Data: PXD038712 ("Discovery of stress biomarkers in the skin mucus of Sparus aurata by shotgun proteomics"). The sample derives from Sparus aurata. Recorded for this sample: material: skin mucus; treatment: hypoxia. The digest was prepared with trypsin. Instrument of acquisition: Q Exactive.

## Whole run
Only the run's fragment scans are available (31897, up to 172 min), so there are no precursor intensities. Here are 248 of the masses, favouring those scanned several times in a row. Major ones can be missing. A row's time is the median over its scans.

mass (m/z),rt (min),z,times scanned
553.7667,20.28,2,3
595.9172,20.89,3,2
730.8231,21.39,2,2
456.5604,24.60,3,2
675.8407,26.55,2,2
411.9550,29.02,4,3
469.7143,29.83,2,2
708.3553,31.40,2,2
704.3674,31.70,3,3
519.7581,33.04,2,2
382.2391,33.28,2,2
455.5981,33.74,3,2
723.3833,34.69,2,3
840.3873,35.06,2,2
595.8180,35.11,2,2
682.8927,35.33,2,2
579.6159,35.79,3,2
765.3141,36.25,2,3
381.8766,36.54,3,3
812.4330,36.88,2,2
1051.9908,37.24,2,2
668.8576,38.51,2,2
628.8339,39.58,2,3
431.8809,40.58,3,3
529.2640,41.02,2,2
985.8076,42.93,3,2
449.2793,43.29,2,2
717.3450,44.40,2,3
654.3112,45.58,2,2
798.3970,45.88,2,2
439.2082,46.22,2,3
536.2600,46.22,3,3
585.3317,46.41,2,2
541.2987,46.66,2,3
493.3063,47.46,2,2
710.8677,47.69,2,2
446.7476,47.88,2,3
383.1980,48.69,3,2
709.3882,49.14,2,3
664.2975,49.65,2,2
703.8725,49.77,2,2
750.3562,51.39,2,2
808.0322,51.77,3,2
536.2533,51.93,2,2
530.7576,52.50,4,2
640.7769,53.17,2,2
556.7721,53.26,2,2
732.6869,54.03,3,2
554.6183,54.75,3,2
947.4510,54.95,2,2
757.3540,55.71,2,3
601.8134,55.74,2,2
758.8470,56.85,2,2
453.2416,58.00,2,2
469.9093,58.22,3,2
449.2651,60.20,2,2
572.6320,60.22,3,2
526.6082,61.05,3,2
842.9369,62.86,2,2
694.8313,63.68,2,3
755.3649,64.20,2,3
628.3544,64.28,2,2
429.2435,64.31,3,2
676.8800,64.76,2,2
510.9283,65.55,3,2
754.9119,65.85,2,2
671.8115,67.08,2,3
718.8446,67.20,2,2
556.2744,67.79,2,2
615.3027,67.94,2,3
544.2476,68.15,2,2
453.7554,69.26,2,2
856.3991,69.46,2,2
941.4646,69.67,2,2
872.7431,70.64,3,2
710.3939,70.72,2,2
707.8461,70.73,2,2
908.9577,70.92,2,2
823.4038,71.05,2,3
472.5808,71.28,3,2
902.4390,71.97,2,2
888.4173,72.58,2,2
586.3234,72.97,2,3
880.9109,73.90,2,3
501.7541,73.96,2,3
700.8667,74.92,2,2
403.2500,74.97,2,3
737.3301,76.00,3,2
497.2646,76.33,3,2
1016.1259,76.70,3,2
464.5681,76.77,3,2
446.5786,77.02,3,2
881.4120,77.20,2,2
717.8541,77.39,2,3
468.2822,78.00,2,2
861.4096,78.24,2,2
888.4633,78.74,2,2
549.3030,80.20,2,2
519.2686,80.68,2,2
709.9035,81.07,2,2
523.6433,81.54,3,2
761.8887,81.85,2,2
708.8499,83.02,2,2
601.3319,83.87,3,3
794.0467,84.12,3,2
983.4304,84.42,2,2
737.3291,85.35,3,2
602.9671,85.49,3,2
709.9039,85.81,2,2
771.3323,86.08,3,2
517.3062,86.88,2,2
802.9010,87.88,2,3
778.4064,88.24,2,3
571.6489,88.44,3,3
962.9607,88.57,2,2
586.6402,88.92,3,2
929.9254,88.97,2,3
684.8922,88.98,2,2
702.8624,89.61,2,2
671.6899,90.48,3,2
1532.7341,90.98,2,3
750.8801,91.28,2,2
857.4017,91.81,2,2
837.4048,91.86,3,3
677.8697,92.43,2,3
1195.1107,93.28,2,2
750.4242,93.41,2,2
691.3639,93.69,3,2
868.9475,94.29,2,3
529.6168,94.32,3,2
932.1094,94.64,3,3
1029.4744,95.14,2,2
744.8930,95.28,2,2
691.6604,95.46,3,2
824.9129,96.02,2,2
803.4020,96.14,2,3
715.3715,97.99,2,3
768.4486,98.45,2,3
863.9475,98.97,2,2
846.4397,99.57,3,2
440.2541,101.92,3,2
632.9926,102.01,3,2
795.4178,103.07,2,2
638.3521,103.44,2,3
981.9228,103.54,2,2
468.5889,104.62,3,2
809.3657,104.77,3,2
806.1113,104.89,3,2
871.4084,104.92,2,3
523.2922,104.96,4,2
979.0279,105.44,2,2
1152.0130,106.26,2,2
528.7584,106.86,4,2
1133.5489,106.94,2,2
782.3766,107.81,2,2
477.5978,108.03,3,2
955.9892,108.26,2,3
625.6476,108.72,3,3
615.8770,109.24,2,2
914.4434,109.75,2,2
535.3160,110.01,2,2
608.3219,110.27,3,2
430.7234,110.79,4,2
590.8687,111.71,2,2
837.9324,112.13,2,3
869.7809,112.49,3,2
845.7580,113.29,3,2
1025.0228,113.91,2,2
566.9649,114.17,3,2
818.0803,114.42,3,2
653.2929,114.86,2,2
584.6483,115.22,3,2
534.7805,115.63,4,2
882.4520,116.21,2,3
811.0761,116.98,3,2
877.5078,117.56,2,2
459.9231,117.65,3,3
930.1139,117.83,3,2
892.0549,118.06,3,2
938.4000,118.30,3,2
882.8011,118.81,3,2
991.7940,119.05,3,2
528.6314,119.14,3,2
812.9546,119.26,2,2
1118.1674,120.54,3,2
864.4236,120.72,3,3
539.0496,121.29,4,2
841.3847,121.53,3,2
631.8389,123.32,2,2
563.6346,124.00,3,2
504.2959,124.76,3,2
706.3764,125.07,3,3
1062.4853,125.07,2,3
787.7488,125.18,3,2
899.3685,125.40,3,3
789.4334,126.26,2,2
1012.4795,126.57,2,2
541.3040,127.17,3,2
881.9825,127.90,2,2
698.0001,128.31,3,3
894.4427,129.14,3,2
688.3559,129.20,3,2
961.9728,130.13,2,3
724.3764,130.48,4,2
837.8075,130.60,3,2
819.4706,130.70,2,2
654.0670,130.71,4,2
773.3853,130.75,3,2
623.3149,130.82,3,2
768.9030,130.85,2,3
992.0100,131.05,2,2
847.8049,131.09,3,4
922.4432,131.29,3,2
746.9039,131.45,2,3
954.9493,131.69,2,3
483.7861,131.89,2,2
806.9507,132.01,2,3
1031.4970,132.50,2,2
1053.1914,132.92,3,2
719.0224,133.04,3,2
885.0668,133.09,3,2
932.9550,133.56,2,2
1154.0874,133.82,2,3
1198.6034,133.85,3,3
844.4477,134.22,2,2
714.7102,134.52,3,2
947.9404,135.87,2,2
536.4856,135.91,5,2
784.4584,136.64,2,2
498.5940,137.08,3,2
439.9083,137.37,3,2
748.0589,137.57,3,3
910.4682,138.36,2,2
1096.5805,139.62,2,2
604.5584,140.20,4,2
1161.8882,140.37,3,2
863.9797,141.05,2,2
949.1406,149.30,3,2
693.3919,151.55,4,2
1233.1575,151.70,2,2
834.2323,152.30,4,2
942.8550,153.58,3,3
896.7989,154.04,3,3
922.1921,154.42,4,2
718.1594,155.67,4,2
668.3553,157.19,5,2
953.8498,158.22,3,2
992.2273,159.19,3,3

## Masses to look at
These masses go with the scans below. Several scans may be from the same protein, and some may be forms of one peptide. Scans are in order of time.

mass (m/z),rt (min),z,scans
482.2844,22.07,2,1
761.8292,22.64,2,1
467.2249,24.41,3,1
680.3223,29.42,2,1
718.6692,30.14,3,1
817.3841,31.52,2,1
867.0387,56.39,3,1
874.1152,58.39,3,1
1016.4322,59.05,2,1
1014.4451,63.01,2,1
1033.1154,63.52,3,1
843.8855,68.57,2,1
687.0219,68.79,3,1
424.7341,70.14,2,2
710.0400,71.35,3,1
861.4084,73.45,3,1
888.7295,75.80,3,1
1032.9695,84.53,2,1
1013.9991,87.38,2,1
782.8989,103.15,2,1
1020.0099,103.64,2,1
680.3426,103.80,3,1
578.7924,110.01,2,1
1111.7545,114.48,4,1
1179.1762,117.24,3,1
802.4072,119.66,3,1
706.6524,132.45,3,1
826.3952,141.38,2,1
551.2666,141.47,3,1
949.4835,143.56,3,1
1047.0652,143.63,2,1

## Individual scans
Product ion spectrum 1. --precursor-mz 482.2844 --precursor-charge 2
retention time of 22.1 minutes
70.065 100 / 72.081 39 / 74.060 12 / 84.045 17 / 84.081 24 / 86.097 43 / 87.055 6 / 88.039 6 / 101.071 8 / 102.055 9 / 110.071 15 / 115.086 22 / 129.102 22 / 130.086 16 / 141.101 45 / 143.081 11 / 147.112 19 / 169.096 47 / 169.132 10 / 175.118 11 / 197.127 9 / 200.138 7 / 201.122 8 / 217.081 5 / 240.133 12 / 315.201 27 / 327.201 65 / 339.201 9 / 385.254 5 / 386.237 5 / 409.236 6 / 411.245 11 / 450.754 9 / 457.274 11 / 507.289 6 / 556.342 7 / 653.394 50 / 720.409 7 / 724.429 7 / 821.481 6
Hits: {"VAPAPAAAPAK": "confident, 99%"}
Labelled peaks: immonium P at 70.065 | immonium V at 72.081 | immonium K-NH3 at 84.081 | y1-H2O at 129.102 | y1-NH3 at 130.086 | y1 at 147.112 | y2-H2O at 200.138 | y2-NH3 at 201.122 | internal APA at 240.133 | y3 at 315.201 | b4 at 339.201 | y4 at 386.237 | y5 at 457.274 | b6 at 507.289

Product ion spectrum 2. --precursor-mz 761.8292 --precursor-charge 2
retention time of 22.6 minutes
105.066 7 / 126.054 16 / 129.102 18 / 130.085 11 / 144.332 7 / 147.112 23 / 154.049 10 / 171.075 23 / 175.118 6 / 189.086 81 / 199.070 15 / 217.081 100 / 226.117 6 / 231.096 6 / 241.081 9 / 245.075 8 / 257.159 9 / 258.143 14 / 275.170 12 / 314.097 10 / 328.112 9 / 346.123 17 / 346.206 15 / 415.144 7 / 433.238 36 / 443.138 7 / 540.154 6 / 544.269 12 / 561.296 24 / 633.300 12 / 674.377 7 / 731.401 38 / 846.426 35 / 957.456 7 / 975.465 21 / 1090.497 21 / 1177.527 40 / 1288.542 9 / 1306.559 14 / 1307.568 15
Hits: {"SEESDEDGLQSAQK": "confident, 99%"}
Labelled peaks: y1-H2O at 129.102 | y1-NH3 at 130.085 | y1 at 147.112 | a2 at 189.086 | b2-H2O at 199.070 | b2 at 217.081 | internal DE at 245.075 | y2-H2O at 257.159 | y2-NH3 at 258.143 | y2 at 275.170 | b3-H2O at 328.112 | b3 at 346.123 | y3 at 346.206 | b4-H2O at 415.144 | y4 at 433.238 | y5-NH3 at 544.269 | y5 at 561.296 | y6 at 674.377 | y7 at 731.401 | y8 at 846.426 | y9-H2O at 957.456 | y9 at 975.465 | y10 at 1090.497 | y11 at 1177.527 | y12 at 1306.559 | y12 13C at 1307.568

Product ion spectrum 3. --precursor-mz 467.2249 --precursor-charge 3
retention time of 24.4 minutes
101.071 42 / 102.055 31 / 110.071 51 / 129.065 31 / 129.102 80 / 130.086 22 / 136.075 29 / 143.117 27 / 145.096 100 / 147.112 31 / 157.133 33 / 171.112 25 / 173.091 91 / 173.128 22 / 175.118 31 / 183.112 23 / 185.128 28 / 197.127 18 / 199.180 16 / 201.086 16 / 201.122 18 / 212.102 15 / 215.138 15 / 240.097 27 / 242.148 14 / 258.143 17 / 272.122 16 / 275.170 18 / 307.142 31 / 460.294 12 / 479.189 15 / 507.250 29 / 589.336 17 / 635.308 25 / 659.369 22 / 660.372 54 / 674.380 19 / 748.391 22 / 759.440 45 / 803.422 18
Hits: {"QQELLTAHGDC(cam)K": "likely, 65%", "FTEEEKNM(ox)VQK at M+1": "unlikely, 15%", "other": "unlikely, 20%"}
More than one peptide fits the precursor and some of the fragments.
Labelled peaks (top candidate): a1 at 101.071 | immonium E at 102.055 | immonium H at 110.071 | y1-H2O at 129.102 | y1-NH3 at 130.086 | y1 at 147.112 | y4 2+ at 240.097 | y2 at 307.142 | y4 at 479.189

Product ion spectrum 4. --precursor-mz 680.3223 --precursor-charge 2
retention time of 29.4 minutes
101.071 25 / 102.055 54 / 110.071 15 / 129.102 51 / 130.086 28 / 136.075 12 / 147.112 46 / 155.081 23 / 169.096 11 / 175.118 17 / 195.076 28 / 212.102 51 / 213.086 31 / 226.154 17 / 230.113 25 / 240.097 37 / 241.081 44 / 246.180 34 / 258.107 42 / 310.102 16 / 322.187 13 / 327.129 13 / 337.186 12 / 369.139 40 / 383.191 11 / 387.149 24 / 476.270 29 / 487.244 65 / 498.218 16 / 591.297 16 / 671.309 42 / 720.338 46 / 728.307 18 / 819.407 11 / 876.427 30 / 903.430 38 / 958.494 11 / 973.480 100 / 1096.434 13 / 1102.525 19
Hits: {"QEEPGVEDTEVK": "probable, 90%"}
Labelled peaks: a1 at 101.071 | immonium E at 102.055 | y1-H2O at 129.102 | y1-NH3 at 130.086 | y1 at 147.112 | internal PG at 155.081 | a2 at 230.113 | b2-H2O at 240.097 | b2-NH3 at 241.081 | y2 at 246.180 | b2 at 258.107 | b3-H2O at 369.139 | internal EPGV at 383.191 | b3 at 387.149 | y4 at 476.270 | y9 2+ at 487.244 | internal PGVED at 498.218 | y5 at 591.297 | precursor-H2O 2+ at 671.309 | y6 at 720.338 | y7 at 819.407 | y8 at 876.427 | y9 at 973.480 | b10-H2O at 1096.434 | y10 at 1102.525

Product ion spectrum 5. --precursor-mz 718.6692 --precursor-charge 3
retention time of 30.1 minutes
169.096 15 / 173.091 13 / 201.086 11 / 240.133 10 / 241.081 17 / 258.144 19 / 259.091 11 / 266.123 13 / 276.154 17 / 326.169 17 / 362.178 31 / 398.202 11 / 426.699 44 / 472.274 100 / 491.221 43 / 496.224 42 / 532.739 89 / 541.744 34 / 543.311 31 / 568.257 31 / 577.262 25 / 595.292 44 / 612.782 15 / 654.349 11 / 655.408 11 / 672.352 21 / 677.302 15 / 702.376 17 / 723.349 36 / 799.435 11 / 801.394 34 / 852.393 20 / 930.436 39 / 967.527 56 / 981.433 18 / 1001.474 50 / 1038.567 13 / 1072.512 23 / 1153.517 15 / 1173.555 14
Hits: {"SRHDVQEETAAEEEAPVEK": "confident, 99%"}
Labelled peaks: internal AP at 169.096 | internal TA at 173.091 | internal AE at 201.086 | internal EE-H2O at 241.081 | y2-H2O at 258.144 | internal EE at 259.091 | y2 at 276.154 | internal PVE at 326.169 | b6 2+ at 362.178 | b7 2+ at 426.699 | y4 at 472.274 | b8 2+ at 491.221 | b4 at 496.224 | b9-H2O 2+ at 532.739 | b9 2+ at 541.744 | y5 at 543.311 | b10-H2O 2+ at 568.257 | b10 2+ at 577.262 | b5 at 595.292 | b11 2+ at 612.782 | y6-H2O at 654.349 | y6 at 672.352 | b12 2+ at 677.302 | b6 at 723.349 | y7 at 801.394 | b7 at 852.393 | y8 at 930.436 | b8 at 981.433 | y9 at 1001.474 | y10 at 1072.512 | b10 at 1153.517 | y11 at 1173.555

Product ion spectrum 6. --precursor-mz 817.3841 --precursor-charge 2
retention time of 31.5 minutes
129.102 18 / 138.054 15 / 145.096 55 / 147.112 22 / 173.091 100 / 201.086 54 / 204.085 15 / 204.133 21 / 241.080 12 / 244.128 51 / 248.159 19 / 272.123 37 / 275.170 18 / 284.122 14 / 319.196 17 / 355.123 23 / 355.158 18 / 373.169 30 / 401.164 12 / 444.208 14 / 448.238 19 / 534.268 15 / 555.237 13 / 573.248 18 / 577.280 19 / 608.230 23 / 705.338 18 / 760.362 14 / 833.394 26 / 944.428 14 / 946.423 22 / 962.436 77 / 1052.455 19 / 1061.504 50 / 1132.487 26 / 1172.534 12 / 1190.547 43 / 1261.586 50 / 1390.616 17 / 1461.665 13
Hits: {"TAAEAEVEQQEEATK": "confident, 99%"}
Labelled peaks: y1-H2O at 129.102 | a2 at 145.096 | y1 at 147.112 | b2 at 173.091 | internal AE at 201.086 | b3 at 244.128 | y2 at 248.159 | internal AAE at 272.123 | y3 at 319.196 | b4-H2O at 355.158 | b4 at 373.169 | internal AEAE at 401.164 | b5 at 444.208 | y4 at 448.238 | b6-H2O at 555.237 | b6 at 573.248 | y5 at 577.280 | y6 at 705.338 | y7 at 833.394 | y8-H2O at 944.428 | y8 at 962.436 | y9 at 1061.504 | y10-H2O at 1172.534 | y10 at 1190.547 | y11 at 1261.586 | y12 at 1390.616 | y13 at 1461.665

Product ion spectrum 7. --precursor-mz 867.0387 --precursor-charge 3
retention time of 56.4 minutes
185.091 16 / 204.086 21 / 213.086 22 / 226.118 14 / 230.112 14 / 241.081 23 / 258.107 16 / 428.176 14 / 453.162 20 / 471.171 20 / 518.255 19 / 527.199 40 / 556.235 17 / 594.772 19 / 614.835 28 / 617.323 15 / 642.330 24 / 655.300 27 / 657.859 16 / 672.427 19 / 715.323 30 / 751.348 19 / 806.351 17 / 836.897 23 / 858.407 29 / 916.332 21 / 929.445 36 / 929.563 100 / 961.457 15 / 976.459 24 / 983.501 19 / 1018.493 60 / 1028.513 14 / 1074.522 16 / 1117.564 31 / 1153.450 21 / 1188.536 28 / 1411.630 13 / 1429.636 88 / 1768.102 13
Hits: {"QEETMADEHVPGSPDGIENTEGEK": "possible, 60%", "other": "possible, 40%"}
Labelled peaks: a2 at 230.112 | b2-NH3 at 241.081 | b2 at 258.107 | b4-NH3 at 471.171 | b9-H2O 2+ at 527.199 | y11 2+ at 594.772 | y14 2+ at 715.323 | y7 at 806.351 | b8-H2O at 916.332 | y9 at 976.459 | b10-NH3 at 1153.450 | y11 at 1188.536 | y14-H2O at 1411.630 | y14 at 1429.636

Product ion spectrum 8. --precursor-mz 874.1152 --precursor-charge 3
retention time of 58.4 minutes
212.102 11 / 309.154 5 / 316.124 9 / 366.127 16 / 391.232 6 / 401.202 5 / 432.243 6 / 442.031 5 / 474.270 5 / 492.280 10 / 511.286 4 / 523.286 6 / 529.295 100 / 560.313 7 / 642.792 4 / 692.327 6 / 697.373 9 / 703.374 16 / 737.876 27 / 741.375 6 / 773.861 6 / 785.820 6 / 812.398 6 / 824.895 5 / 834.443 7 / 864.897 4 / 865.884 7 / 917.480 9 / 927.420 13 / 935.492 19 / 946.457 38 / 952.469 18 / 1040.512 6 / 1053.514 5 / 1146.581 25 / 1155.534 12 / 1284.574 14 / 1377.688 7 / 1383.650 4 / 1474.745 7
Hits: {"GGNSKPPPVTPNPPNLTPNPDPPTSK": "probable, 90%"}
Labelled peaks: internal PN at 212.102 | internal PNP at 309.154 | b4 at 316.124 | internal PPPV at 391.232 | y4 at 432.243 | internal PPPVT at 492.280 | y5-H2O at 511.286 | internal PPNLT at 523.286 | y5 at 529.295 | y14 2+ at 737.876 | y7 at 741.375 | b9 at 834.443 | b10-H2O at 917.480 | b10 at 935.492 | y9 at 952.469 | y10 at 1053.514 | b12 at 1146.581 | y13 at 1377.688 | y14 at 1474.745

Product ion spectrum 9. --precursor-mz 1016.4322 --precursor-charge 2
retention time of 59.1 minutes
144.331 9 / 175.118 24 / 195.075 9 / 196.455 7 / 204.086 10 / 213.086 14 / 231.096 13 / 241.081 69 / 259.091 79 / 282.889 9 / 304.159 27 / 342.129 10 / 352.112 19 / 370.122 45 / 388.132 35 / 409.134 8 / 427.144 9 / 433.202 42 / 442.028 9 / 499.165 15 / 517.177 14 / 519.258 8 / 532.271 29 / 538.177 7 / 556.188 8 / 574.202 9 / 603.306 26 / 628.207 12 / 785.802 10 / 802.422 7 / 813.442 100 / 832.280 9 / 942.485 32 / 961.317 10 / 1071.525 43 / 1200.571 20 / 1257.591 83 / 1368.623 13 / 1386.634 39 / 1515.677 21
Hits: {"EEEEEEGEEEPLAVEER": "confident, 99%"}
Labelled peaks: y1 at 175.118 | a2 at 231.096 | b2-H2O at 241.081 | b2 at 259.091 | y2 at 304.159 | b3-H2O at 370.122 | b3 at 388.132 | y3 at 433.202 | b4-H2O at 499.165 | b4 at 517.177 | y4 at 532.271 | y5 at 603.306 | b5-H2O at 628.207 | y7 at 813.442 | b7 at 832.280 | y8 at 942.485 | b8 at 961.317 | y9 at 1071.525 | y10 at 1200.571 | y11 at 1257.591 | y12-H2O at 1368.623 | y12 at 1386.634 | y13 at 1515.677

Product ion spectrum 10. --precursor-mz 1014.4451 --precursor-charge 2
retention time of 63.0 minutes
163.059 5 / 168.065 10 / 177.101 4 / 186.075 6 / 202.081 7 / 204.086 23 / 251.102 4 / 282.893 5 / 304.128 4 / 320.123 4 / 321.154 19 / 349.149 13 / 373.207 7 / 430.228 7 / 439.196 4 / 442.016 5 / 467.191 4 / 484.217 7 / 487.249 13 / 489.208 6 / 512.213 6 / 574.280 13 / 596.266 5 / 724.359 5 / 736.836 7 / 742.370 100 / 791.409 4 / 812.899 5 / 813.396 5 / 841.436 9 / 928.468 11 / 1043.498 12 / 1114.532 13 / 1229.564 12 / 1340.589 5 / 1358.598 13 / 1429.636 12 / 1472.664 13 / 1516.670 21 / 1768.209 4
Hits: {"SGGFYSAEDADSVPASGGPEK": "confident, 99%"}
Labelled peaks: b3 at 202.081 | internal YS at 251.102 | a4 at 321.154 | b4 at 349.149 | y3 at 373.207 | y4 at 430.228 | a5 at 484.217 | y5 at 487.249 | b5 at 512.213 | y6 at 574.280 | y8-H2O at 724.359 | y8 at 742.370 | y9 at 841.436 | y10 at 928.468 | y11 at 1043.498 | y12 at 1114.532 | y13 at 1229.564 | y14-H2O at 1340.589 | y14 at 1358.598 | y15 at 1429.636 | y16 at 1516.670

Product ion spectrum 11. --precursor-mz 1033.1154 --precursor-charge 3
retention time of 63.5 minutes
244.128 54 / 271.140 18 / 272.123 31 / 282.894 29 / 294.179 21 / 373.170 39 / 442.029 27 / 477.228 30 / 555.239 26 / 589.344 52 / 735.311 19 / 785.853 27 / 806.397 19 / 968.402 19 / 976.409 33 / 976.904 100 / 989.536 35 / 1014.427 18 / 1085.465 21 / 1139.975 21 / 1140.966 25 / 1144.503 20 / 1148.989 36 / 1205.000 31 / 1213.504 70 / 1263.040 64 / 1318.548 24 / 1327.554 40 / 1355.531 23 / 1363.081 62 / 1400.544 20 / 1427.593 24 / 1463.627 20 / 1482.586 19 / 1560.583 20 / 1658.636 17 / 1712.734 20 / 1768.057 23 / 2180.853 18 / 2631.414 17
Hits: {"TAAEAEVEQQEEATKQEETMEEEGSGEK": "probable, 90%"}
Labelled peaks: b3 at 244.128 | internal AAE at 272.123 | b4 at 373.170 | y5 at 477.228 | b6-H2O at 555.239 | y7 at 735.311 | y20-H2O 2+ at 1139.975 | y20 2+ at 1148.989 | y21-NH3 2+ at 1205.000 | y21 2+ at 1213.504 | y22 2+ at 1263.040 | y23-H2O 2+ at 1318.548 | y23 2+ at 1327.554 | y24 2+ at 1363.081 | y25 2+ at 1427.593 | y13 at 1482.586

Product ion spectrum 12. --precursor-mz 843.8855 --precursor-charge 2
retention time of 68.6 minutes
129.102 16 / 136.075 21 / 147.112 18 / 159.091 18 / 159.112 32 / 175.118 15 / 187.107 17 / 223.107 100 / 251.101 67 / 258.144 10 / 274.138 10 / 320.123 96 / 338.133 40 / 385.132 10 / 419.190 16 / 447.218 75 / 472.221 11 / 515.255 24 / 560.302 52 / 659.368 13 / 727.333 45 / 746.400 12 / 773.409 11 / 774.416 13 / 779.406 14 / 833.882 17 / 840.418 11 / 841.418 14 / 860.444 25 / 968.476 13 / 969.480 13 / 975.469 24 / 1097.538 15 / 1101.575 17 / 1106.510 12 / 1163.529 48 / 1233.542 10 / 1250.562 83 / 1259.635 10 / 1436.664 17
Hits: {"SYSVSGMDNSVIGNEK": "confident, 99%"}
Labelled peaks: y1-H2O at 129.102 | immonium Y at 136.075 | y1 at 147.112 | internal SV-CO at 159.112 | internal SV at 187.107 | a2 at 223.107 | b2 at 251.101 | y2-H2O at 258.144 | internal SVS at 274.138 | b3-H2O at 320.123 | b3 at 338.133 | b4-H2O at 419.190 | y4 at 447.218 | y5 at 560.302 | y6 at 659.368 | y7 at 746.400 | y8 at 860.444 | y9 at 975.469 | y10 at 1106.510 | y11 at 1163.529 | y12-NH3 at 1233.542 | y12 at 1250.562 | y14 at 1436.664

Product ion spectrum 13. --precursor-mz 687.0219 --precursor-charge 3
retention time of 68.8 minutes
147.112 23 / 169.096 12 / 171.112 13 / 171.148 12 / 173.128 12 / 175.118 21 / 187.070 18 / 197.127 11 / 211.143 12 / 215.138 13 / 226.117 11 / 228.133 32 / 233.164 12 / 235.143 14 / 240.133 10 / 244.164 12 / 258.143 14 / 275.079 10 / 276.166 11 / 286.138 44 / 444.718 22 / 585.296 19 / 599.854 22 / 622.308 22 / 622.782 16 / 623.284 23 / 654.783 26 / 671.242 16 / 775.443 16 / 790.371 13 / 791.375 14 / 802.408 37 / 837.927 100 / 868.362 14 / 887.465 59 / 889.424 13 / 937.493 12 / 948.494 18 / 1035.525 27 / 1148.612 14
Hits: {"ADVVANDAGDRVTPAVVAYR": "probable, 90%"}
Labelled peaks: y1 at 175.118 | b2 at 187.070 | a3 at 258.143 | b3 at 286.138 | y7 at 775.443 | y15 2+ at 802.408 | y16 2+ at 837.927 | y17 2+ at 887.465

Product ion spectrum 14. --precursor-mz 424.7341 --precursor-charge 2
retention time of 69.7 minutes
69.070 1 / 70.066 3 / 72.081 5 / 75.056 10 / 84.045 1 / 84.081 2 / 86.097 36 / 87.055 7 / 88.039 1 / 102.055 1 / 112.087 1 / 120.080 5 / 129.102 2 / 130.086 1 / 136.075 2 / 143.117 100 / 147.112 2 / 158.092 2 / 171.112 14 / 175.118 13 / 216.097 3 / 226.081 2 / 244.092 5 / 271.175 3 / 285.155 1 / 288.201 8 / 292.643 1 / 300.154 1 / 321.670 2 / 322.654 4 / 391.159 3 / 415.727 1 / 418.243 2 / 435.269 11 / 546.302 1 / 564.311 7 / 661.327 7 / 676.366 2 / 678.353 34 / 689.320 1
Hits: {"GINEFLR": "probable, 85%", "other": "unlikely, 15%"}
Labelled peaks: immonium E-H2O at 84.045 | immonium L/I at 86.097 | immonium N at 87.055 | immonium E at 102.055 | immonium R-NH3 at 112.087 | immonium F at 120.080 | a2 at 143.117 | y1-NH3 at 158.092 | b2 at 171.112 | y1 at 175.118 | internal NE-CO at 216.097 | internal NE-H2O at 226.081 | internal NE at 244.092 | y2-NH3 at 271.175 | b3 at 285.155 | y2 at 288.201 | internal NEF at 391.159 | precursor-H2O 2+ at 415.727 | y3-NH3 at 418.243 | y3 at 435.269 | y4-H2O at 546.302 | y4 at 564.311 | y5-NH3 at 661.327 | y5 at 678.353

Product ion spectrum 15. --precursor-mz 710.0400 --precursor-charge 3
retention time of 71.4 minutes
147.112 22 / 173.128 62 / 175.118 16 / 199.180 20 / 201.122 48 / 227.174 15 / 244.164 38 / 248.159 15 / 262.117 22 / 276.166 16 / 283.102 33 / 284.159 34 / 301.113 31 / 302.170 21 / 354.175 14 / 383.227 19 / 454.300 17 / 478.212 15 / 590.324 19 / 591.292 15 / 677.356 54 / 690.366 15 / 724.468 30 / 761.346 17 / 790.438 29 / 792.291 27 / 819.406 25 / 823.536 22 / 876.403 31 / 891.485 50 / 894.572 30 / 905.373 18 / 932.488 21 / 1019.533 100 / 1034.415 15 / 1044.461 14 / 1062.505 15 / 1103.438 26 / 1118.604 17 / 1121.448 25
Hits: {"RGSDEC(cam)SIESIAVAAKPIPK": "confident, 99%"}
Labelled peaks: y1 at 147.112 | y2 at 244.164 | y4 at 454.300 | y7 at 724.468 | b7 at 792.291 | y8 at 823.536 | y9 at 894.572 | b8 at 905.373 | b9 at 1034.415 | b10-H2O at 1103.438 | b10 at 1121.448
Probably co-isolated: SITVQTISGTGSLR, 2+, precursor 710.39. Ions: y1 at 175.118 | b2 at 201.122 | b3 at 302.170 | y6 at 590.324 | y7 at 677.356 | y8 at 790.438 | y9 at 891.485 | y11 at 1118.604

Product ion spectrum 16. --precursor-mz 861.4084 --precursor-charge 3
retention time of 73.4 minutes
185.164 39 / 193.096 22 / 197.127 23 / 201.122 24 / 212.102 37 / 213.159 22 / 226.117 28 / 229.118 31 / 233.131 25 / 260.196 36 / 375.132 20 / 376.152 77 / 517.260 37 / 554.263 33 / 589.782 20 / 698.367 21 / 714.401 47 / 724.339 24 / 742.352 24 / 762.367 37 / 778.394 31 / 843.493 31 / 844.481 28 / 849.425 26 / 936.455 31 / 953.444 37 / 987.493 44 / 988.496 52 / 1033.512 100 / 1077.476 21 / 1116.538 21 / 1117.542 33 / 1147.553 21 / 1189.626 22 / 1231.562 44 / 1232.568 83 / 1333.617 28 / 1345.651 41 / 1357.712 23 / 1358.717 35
Hits: {"APTAGASWPNPGAAGENPSAATTAASEK": "probable, 90%"}
Labelled peaks: internal PGA at 226.117 | y11 2+ at 517.260 | b8-H2O at 724.339 | b8 at 742.352 | y8 at 778.394 | y9 at 849.425 | y10 at 936.455 | b10 at 953.444 | y11 at 1033.512 | y12 at 1147.553 | b14-NH3 at 1232.568 | y14 at 1333.617
Probably co-isolated: VEM(ox)IDEGSEPEEVIK, 2+, precursor 860.40. Ions: b2 at 229.118 | y2 at 260.196 | b3 at 376.152 | y6 at 714.401 | y9 at 987.493 | y10 at 1116.538 | y11 at 1231.562

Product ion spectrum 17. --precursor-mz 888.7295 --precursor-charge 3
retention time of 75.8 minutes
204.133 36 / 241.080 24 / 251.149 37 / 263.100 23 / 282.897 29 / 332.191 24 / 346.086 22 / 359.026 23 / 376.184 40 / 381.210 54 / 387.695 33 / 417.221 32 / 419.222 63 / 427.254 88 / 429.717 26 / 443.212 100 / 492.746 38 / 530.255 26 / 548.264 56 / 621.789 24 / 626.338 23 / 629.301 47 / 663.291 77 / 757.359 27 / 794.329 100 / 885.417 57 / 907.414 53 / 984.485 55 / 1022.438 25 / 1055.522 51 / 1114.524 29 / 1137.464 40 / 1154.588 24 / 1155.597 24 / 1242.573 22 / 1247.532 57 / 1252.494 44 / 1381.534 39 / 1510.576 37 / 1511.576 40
Hits: {"VAPYRPDQQVEEDDDLMDESQGK": "confident, 99%"}
Labelled peaks: y2 at 204.133 | y3 at 332.191 | internal DDD at 346.086 | internal PYR at 417.221 | y4 at 419.222 | y5-H2O at 530.255 | y5 at 548.264 | internal PYRPD at 629.301 | y6 at 663.291 | internal PYRPDQ at 757.359 | y7 at 794.329 | y8 at 907.414 | y9 at 1022.438 | b9 at 1055.522 | y10 at 1137.464 | b10 at 1154.588 | b10 13C at 1155.597 | y21 2+ at 1247.532 | y11 at 1252.494 | y12 at 1381.534 | y13 at 1510.576 | y13 13C at 1511.576

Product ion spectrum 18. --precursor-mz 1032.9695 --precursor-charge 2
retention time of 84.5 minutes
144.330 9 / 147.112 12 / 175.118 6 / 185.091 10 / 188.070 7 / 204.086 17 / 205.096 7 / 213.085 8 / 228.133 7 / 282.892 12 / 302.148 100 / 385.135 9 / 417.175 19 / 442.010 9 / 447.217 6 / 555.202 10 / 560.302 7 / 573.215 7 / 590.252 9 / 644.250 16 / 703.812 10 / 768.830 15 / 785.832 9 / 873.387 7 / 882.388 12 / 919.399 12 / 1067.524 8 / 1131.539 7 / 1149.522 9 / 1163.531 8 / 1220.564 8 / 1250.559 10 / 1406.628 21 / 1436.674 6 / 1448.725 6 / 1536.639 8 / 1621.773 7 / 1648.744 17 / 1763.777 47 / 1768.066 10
Hits: {"LNPHREEEGSAGELEDPW": "probable, 90%"}
Labelled peaks: internal DP-CO at 185.091 | y1 at 205.096 | internal DP at 213.085 | b2 at 228.133 | y2 at 302.148 | y3 at 417.175 | b13 2+ at 703.812 | b16-H2O 2+ at 873.387 | b16 2+ at 882.388 | y16 2+ at 919.399 | b10 at 1149.522 | b11 at 1220.564 | b13 at 1406.628 | b15 at 1648.744 | b16 at 1763.777

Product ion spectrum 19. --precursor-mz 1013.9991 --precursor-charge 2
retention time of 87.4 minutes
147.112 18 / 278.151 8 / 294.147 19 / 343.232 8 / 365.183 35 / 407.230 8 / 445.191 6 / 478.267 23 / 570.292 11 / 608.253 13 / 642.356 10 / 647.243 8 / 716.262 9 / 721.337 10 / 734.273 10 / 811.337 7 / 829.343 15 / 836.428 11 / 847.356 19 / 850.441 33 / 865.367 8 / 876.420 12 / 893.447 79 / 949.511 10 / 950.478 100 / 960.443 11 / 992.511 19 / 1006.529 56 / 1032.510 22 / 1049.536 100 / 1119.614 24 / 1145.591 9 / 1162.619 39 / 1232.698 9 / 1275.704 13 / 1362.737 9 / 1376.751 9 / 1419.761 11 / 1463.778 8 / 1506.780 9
Hits: {"TSMGGSSGSLIGVGGGSR(cit)ISMK": "probable, 90%"}
Labelled peaks: y1 at 147.112 | y2 at 278.151 | y3 at 365.183 | y4 at 478.267 | b8-H2O at 647.243 | b9-H2O at 734.273 | y8 at 836.428 | b10-H2O at 847.356 | b10 at 865.367 | y9-NH3 at 876.420 | y9 at 893.447 | b11-H2O at 960.443 | y10 at 992.511 | y11-NH3 at 1032.510 | y11 at 1049.536 | y12-NH3 at 1145.591 | y12 at 1162.619 | y13 at 1275.704 | y14 at 1362.737 | y15 at 1419.761 | y16 at 1506.780

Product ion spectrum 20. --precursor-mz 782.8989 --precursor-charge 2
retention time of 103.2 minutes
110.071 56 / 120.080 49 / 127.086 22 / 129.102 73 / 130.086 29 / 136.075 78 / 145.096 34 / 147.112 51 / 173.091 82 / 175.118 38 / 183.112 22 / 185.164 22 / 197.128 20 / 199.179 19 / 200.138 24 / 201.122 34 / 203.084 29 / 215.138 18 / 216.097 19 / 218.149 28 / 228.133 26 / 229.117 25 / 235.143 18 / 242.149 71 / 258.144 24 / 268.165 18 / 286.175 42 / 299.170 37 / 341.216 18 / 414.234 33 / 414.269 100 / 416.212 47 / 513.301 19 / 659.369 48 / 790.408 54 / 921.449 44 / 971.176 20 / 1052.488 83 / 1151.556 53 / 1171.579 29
Hits: {"TALQVMMMGSTPVAK": "confident, 99%"}
Labelled peaks: y1-H2O at 129.102 | y1-NH3 at 130.086 | a2 at 145.096 | y1 at 147.112 | b2 at 173.091 | internal PV at 197.128 | y2-H2O at 200.138 | y2-NH3 at 201.122 | y2 at 218.149 | internal QV at 228.133 | internal LQ at 242.149 | b3-H2O at 268.165 | b3 at 286.175 | internal LQV at 341.216 | b4 at 414.234 | y4 at 414.269 | b5 at 513.301 | y7 at 659.369 | y8 at 790.408 | y9 at 921.449 | y10 at 1052.488 | y11 at 1151.556

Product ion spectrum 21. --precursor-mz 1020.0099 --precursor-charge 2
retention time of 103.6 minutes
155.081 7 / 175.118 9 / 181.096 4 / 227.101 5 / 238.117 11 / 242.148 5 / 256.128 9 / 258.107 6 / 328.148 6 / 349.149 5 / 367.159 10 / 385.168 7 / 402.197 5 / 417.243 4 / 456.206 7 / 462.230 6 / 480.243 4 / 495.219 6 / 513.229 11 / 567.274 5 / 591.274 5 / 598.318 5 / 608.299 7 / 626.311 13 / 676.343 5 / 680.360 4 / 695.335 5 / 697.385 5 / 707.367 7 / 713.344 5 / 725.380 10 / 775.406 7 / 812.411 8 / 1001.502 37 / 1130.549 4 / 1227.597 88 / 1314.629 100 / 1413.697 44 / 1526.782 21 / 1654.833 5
Hits: {"GPTEQLVSPEPEVC(cam)VLER": "confident, 99%"}
Labelled peaks: b2 at 155.081 | y1 at 175.118 | internal PE at 227.101 | b3-H2O at 238.117 | internal QL at 242.148 | b3 at 256.128 | internal EQ at 258.107 | internal PTE at 328.148 | b4-H2O at 367.159 | b4 at 385.168 | y3 at 417.243 | internal PTEQ at 456.206 | b5-H2O at 495.219 | b5 at 513.229 | a6 at 598.318 | b6-H2O at 608.299 | b6 at 626.311 | y5 at 676.343 | a7 at 697.385 | b7-H2O at 707.367 | b7 at 725.380 | y6 at 775.406 | b8 at 812.411 | y8 at 1001.502 | y9 at 1130.549 | y10 at 1227.597 | y11 at 1314.629 | y12 at 1413.697 | y13 at 1526.782 | y14 at 1654.833

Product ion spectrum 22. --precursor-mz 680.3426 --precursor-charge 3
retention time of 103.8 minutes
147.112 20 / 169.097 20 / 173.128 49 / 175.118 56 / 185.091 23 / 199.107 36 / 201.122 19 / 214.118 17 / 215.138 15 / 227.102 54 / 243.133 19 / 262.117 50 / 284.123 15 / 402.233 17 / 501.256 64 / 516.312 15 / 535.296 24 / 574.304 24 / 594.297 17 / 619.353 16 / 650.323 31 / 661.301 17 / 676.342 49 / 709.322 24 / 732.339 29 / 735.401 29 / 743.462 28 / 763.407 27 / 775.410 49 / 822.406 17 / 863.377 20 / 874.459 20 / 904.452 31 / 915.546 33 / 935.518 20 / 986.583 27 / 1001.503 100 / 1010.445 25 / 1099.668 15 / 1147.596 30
The same neutral mass as scan 21, in a different charge state and at about the same time. Recurring here: scan 21's y1, y5, y6 and y8.
Hits: {"GPTEQLVSPEPEVC(cam)VLER": "probable, 90%"}
Labelled peaks: y1 at 175.118 | y8 2+ at 501.256 | y4 at 516.312 | y5 at 676.342 | y6 at 775.410 | y7 at 904.452 | y8 at 1001.503

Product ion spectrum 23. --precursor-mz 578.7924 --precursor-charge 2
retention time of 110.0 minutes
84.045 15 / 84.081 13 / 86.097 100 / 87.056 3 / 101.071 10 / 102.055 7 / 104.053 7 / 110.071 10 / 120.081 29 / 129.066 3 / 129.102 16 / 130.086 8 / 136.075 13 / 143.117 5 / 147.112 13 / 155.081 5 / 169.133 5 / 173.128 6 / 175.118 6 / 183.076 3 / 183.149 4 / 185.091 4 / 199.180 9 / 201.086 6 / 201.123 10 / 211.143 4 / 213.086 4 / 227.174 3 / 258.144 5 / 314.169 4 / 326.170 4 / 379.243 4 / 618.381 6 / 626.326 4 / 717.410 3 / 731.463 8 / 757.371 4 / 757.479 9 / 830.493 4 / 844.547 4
Hits: {"QASIMGFFQK": "probable, 90%"}
Labelled peaks: immonium Q-NH3 at 84.045 | immonium K-NH3 at 84.081 | immonium L/I at 86.097 | a1 at 101.071 | immonium M at 104.053 | immonium F at 120.081 | y1-H2O at 129.102 | y1-NH3 at 130.086 | y1 at 147.112 | internal SI-CO at 173.128 | b2-NH3 at 183.076 | internal SI at 201.123 | y2-NH3 at 258.144 | y5 at 626.326 | y6 at 757.371

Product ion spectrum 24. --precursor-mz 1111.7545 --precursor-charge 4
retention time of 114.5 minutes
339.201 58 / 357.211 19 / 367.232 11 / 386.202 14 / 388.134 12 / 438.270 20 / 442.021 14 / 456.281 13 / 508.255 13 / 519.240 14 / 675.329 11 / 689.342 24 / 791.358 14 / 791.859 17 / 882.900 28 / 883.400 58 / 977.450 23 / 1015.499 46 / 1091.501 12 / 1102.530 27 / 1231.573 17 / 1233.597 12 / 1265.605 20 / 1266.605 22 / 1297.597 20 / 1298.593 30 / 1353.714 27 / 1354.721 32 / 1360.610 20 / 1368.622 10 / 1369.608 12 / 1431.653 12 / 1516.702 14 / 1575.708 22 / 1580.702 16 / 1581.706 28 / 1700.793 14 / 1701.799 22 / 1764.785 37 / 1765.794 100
Hits: {"QLQEDVGRPEELTEEAEVEEEEEGLGSAEESPTQGDIEQK at M+1": "probable, 90%"}
Labelled peaks: y3-H2O at 386.202 | internal EEE at 388.134 | y9 2+ at 508.255 | y6 at 689.342 | b17 2+ at 977.450 | y9 at 1015.499 | b19 2+ at 1091.501 | y10 at 1102.530 | y11 at 1231.573 | y12 at 1360.610 | y13 at 1431.653 | y15 at 1575.708 | y29 2+ at 1581.706

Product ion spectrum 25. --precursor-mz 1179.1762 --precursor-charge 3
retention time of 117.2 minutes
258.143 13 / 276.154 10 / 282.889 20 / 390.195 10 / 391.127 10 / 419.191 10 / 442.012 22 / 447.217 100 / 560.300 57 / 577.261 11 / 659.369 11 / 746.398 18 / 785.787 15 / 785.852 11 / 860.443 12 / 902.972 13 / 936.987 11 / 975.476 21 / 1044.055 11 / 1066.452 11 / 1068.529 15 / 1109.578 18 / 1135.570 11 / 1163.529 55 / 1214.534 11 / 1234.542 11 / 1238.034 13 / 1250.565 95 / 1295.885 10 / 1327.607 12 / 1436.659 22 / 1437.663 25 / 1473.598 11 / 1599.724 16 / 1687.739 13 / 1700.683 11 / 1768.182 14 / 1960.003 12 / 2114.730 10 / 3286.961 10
Against scan 12, the neutral mass is about 1848.75 Da heavier. Recurring here: that scan's y5, y6, y7, y8, y9, y11, y12 and y14.
Hits: {"ISSASMGGGGGGYGGGGYSASMSYSVSGMDNSVIGNEK": "probable, 90%"}
Labelled peaks: y2-H2O at 258.143 | y2 at 276.154 | y3 at 390.195 | internal SGMD at 391.127 | y4 at 447.217 | y5 at 560.300 | b6 at 577.261 | y6 at 659.369 | y7 at 746.398 | y8 at 860.443 | y9 at 975.476 | y11 at 1163.529 | y12 at 1250.565 | y14 at 1436.659 | y14 13C at 1437.663 | b18 at 1473.598 | y15 at 1599.724 | b21-H2O at 1700.683

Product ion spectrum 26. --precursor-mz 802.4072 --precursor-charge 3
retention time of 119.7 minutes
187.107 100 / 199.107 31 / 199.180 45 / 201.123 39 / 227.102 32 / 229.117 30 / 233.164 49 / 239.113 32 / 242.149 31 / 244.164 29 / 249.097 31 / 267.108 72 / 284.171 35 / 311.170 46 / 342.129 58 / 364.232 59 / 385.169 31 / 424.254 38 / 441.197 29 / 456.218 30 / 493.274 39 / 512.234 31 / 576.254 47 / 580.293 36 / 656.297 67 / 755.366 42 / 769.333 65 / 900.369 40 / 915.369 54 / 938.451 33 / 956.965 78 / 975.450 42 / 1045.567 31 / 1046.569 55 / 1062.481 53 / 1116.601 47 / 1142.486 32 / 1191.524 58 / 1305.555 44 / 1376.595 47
Hits: {"LIHEPAAALLAYNISHDC(cam)PSGR": "probable, 90%"}
Labelled peaks: a2 at 199.180 | internal PAAA at 311.170 | b3 at 364.232 | internal PAAAL at 424.254 | b4 at 493.274 | y5 at 576.254 | y8 at 915.369 | y18 2+ at 956.965 | y10 at 1142.486 | y11 at 1305.555 | y12 at 1376.595

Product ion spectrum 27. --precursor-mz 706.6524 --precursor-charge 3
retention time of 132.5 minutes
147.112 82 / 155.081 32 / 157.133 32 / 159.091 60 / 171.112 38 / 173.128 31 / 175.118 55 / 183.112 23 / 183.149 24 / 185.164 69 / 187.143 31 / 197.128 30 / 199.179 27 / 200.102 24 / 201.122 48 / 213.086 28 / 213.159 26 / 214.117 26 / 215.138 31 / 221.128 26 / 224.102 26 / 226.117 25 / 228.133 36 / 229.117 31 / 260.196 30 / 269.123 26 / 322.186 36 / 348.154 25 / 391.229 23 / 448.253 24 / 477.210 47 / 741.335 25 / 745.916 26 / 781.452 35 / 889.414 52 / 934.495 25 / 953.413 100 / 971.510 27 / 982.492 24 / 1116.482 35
Hits: {"NGPMGVAFEVYPDFM(ox)HYK": "probable, 90%"}
Labelled peaks: y1 at 147.112 | internal GVA at 228.133 | b3 at 269.123 | internal AFE at 348.154 | y7 2+ at 477.210 | y5 at 741.335 | y7-CH4SO at 889.414 | y7 at 953.413 | y8 at 1116.482

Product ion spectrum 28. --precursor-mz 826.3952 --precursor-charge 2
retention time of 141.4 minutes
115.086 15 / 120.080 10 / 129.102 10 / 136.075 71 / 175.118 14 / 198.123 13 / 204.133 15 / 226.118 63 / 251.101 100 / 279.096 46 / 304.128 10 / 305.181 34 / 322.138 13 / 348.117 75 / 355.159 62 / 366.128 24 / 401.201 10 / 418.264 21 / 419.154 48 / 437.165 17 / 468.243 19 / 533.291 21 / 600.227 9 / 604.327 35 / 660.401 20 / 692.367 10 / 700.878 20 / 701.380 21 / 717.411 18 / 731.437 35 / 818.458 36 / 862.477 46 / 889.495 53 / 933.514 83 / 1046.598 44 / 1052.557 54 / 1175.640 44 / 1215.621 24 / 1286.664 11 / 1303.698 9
Hits: {"DYSAYYATIADITGK": "confident, 99%"}
Labelled peaks: y1-H2O at 129.102 | immonium Y at 136.075 | y2 at 204.133 | a2 at 251.101 | b2 at 279.096 | internal YSA-H2O at 304.128 | y3 at 305.181 | internal YSA at 322.138 | b3-H2O at 348.117 | b3 at 366.128 | internal TIAD at 401.201 | y4 at 418.264 | b4-H2O at 419.154 | b4 at 437.165 | y5 at 533.291 | b5 at 600.227 | y6 at 604.327 | y7 at 717.411 | y8 at 818.458 | y9 at 889.495 | y10 at 1052.557 | y11 at 1215.621 | y12 at 1286.664
Probably co-isolated: YSPQEIAMATVTALR, 2+, precursor 825.93. Ions: y1 at 175.118 | y6 at 660.401 | y7 at 731.437 | y8 at 862.477 | y9 at 933.514 | y10 at 1046.598 | y11 at 1175.640 | y12 at 1303.698

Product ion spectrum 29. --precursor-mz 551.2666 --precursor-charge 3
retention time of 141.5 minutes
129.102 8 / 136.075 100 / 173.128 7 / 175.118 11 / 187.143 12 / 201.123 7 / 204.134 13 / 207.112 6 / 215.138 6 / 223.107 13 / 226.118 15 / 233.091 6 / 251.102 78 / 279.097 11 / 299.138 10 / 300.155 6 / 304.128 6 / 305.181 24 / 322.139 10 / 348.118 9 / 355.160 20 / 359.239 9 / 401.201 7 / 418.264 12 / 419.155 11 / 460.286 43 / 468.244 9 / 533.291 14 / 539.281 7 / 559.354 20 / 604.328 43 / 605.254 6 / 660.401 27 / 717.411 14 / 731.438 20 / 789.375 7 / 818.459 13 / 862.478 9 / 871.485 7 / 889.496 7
Same neutral mass as scan 28, in a different charge state and at about the same time. Recurring here: that scan's y2, y3, y4, y5, y6, y7, y8 and y9.
Hits: {"DYSAYYATIADITGK": "confident, 99%"}
Labelled peaks: y1-H2O at 129.102 | immonium Y at 136.075 | internal TI-CO at 187.143 | y4-NH3 2+ at 201.123 | y2 at 204.134 | internal TI at 215.138 | a2 at 251.102 | b2 at 279.097 | internal IAD at 300.155 | internal YSA-H2O at 304.128 | y3 at 305.181 | internal YSA at 322.139 | b3-H2O at 348.118 | internal TIAD at 401.201 | y4 at 418.264 | b4-H2O at 419.155 | y5 at 533.291 | y6 at 604.328 | y7 at 717.411 | y8 at 818.459 | y9-H2O at 871.485 | y9 at 889.496
Probably co-isolated: YSPQEIAMATVTALR, 3+, precursor 550.96. Ions: y1 at 175.118 | y3 at 359.239 | y4 at 460.286 | y5 at 559.354 | b5 at 605.254 | y6 at 660.401 | y7 at 731.438 | b7 at 789.375 | y8 at 862.478

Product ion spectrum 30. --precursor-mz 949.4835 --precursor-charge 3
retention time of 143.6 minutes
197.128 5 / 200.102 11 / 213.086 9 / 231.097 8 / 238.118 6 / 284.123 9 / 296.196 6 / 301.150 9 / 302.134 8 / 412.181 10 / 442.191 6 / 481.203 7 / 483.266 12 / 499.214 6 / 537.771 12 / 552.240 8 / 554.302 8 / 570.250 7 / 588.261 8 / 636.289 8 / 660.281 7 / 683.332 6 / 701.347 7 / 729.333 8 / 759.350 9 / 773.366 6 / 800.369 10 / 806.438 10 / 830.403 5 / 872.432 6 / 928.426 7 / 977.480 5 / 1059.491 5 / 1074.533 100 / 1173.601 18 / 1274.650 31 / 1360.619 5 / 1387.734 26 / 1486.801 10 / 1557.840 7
Hits: {"ETAQSALGSDVTEAVITVPFEFAHAQK": "probable, 90%"}
Labelled peaks: internal VP at 197.128 | internal AQ at 200.102 | b2-H2O at 213.086 | b2 at 231.097 | b3-H2O at 284.123 | internal TAQ at 301.150 | b3 at 302.134 | b4-H2O at 412.181 | y4 at 483.266 | b5-H2O at 499.214 | y9 2+ at 537.771 | y5 at 554.302 | b6-H2O at 570.250 | b6 at 588.261 | b7-H2O at 683.332 | b7 at 701.347 | internal PFEFAH at 729.333 | y8 at 977.480 | b11 at 1059.491 | y9 at 1074.533 | y10 at 1173.601 | y11 at 1274.650 | b14 at 1360.619 | y12 at 1387.734 | y13 at 1486.801 | y14 at 1557.840

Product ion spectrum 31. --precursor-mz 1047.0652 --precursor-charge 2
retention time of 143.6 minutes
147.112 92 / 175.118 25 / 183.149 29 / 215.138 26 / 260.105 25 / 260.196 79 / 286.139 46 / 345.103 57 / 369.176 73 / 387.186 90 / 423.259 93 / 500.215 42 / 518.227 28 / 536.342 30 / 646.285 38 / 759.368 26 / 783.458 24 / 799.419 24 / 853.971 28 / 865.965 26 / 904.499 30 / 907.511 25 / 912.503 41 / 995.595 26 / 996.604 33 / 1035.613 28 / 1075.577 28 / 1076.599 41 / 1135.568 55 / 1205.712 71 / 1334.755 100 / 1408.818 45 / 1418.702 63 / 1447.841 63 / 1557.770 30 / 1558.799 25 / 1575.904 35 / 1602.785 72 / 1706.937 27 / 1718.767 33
Hits: {"GDLTMQIEGLKEELIYLK": "confident, 99%"}
Labelled peaks: y1 at 147.112 | internal LT at 215.138 | internal MQ at 260.105 | y2 at 260.196 | b3 at 286.139 | b4-H2O at 369.176 | b4 at 387.186 | y3 at 423.259 | b5-H2O at 500.215 | b5 at 518.227 | y4 at 536.342 | b6 at 646.285 | b7 at 759.368 | y14 2+ at 853.971 | y15 2+ at 904.499 | y7 at 907.511 | y8 at 1035.613 | y10 at 1205.712 | y11 at 1334.755 | y12 at 1447.841 | b14 at 1557.770 | y13 at 1575.904 | y14 at 1706.937

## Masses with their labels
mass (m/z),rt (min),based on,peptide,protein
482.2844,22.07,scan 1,VAPAPAAAPAK,Histone H1 (A0A671TIL1)
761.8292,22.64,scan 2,SEESDEDGLQSAQK,Trichohyalin-like (A0A671TIU8)
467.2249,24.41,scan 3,QQELLTAHGDC(cam)K (uncertain),"ZNF598, if the peptide is right"
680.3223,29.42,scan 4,QEEPGVEDTEVK,Trichohyalin-like (A0A671TIU8)
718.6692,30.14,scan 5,SRHDVQEETAAEEEAPVEK,Trichohyalin-like (A0A671TIU8)
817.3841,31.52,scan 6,TAAEAEVEQQEEATK,Trichohyalin-like (A0A671TIU8)
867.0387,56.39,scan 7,QEETMADEHVPGSPDGIENTEGEK (uncertain),"Trichohyalin-like (A0A671TIU8), if the peptide is right"
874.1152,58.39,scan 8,GGNSKPPPVTPNPPNLTPNPDPPTSK,ZNF598
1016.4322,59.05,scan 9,EEEEEEGEEEPLAVEER,Trichohyalin-like (A0A671TIU8)
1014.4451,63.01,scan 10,SGGFYSAEDADSVPASGGPEK,SPATA20
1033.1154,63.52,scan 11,TAAEAEVEQQEEATKQEETMEEEGSGEK,Trichohyalin-like (A0A671TIU8)
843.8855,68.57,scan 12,SYSVSGMDNSVIGNEK,"Keratin, type I cytoskeletal 13-like (A0A671WD09) (or a close relative)"
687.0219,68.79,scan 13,ADVVANDAGDRVTPAVVAYR,HSPA14
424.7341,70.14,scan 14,GINEFLR,-
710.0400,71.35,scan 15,RGSDEC(cam)SIESIAVAAKPIPK,CTSC
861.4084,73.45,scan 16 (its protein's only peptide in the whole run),APTAGASWPNPGAAGENPSAATTAASEK,ARHGAP10 (rests on one peptide)
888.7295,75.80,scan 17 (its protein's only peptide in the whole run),VAPYRPDQQVEEDDDLMDESQGK,SUPT6H (rests on one peptide)
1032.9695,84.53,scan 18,LNPHREEEGSAGELEDPW,ppm1bb
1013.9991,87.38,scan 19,TSMGGSSGSLIGVGGGSR(cit)ISMK,"Keratin, type I cytoskeletal 13-like (A0A671WD09) (or a close relative)"
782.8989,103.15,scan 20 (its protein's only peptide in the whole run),TALQVMMMGSTPVAK,cdkn2a/b (rests on one peptide)
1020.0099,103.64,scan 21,GPTEQLVSPEPEVC(cam)VLER,ppm1bb
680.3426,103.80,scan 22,GPTEQLVSPEPEVC(cam)VLER,ppm1bb
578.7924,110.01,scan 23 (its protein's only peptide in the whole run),QASIMGFFQK,pold3 (rests on one peptide)
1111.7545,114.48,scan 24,QLQEDVGRPEELTEEAEVEEEEEGLGSAEESPTQGDIEQK at M+1,Trichohyalin-like (A0A671TIU8)
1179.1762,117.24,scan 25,ISSASMGGGGGGYGGGGYSASMSYSVSGMDNSVIGNEK,"Keratin, type I cytoskeletal 13-like (A0A671WD09) (or a close relative)"
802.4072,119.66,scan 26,LIHEPAAALLAYNISHDC(cam)PSGR,HSPA14
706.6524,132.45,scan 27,NGPMGVAFEVYPDFM(ox)HYK,CTSC
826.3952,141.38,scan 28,DYSAYYATIADITGK,"Keratin, type I cytoskeletal 13-like (A0A671WD09) (or a close relative)"
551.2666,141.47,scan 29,DYSAYYATIADITGK,"Keratin, type I cytoskeletal 13-like (A0A671WD09) (or a close relative)"
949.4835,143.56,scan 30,ETAQSALGSDVTEAVITVPFEFAHAQK,HSPA14
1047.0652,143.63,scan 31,GDLTMQIEGLKEELIYLK,"Keratin, type I cytoskeletal 13-like (A0A671WD09) (or a close relative)"

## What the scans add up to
- Scans 2, 4, 5, 6, 9, 11 and 24: 7 peptides of Trichohyalin-like (LOC115580185, A0A671TIU8). These scans cover residues 645-656, 1104-1150, 1271-1287, 1723-1762 and 2711-2724 of its 2747 residues. Scan 7 may belong here too.
- Scans 12, 19, 25, 28, 29 and 31: 5 peptides of Keratin, type I cytoskeletal 13-like (LOC115575999, A0A671WD09). These scans cover residues 14-35, 50-87, 132-146 and 204-221 of its 444 residues.
- Scans 13, 26 and 30: 3 peptides of Heat shock protein 14 (HSPA14, A0A671WJS2). These scans cover residues 23-42, 126-152 and 169-190 of its 331 residues.
- Scans 15 and 27: 2 peptides of Dipeptidyl peptidase 1 (CTSC, A0A671UTY8). These scans cover residues 361-378 and 437-456 of its 457 residues.
- Scans 18, 21 and 22: 2 peptides of Protein phosphatase 1B (ppm1bb, A0A671YVI7). These scans cover residues 208-225 and 365-382 of its 382 residues.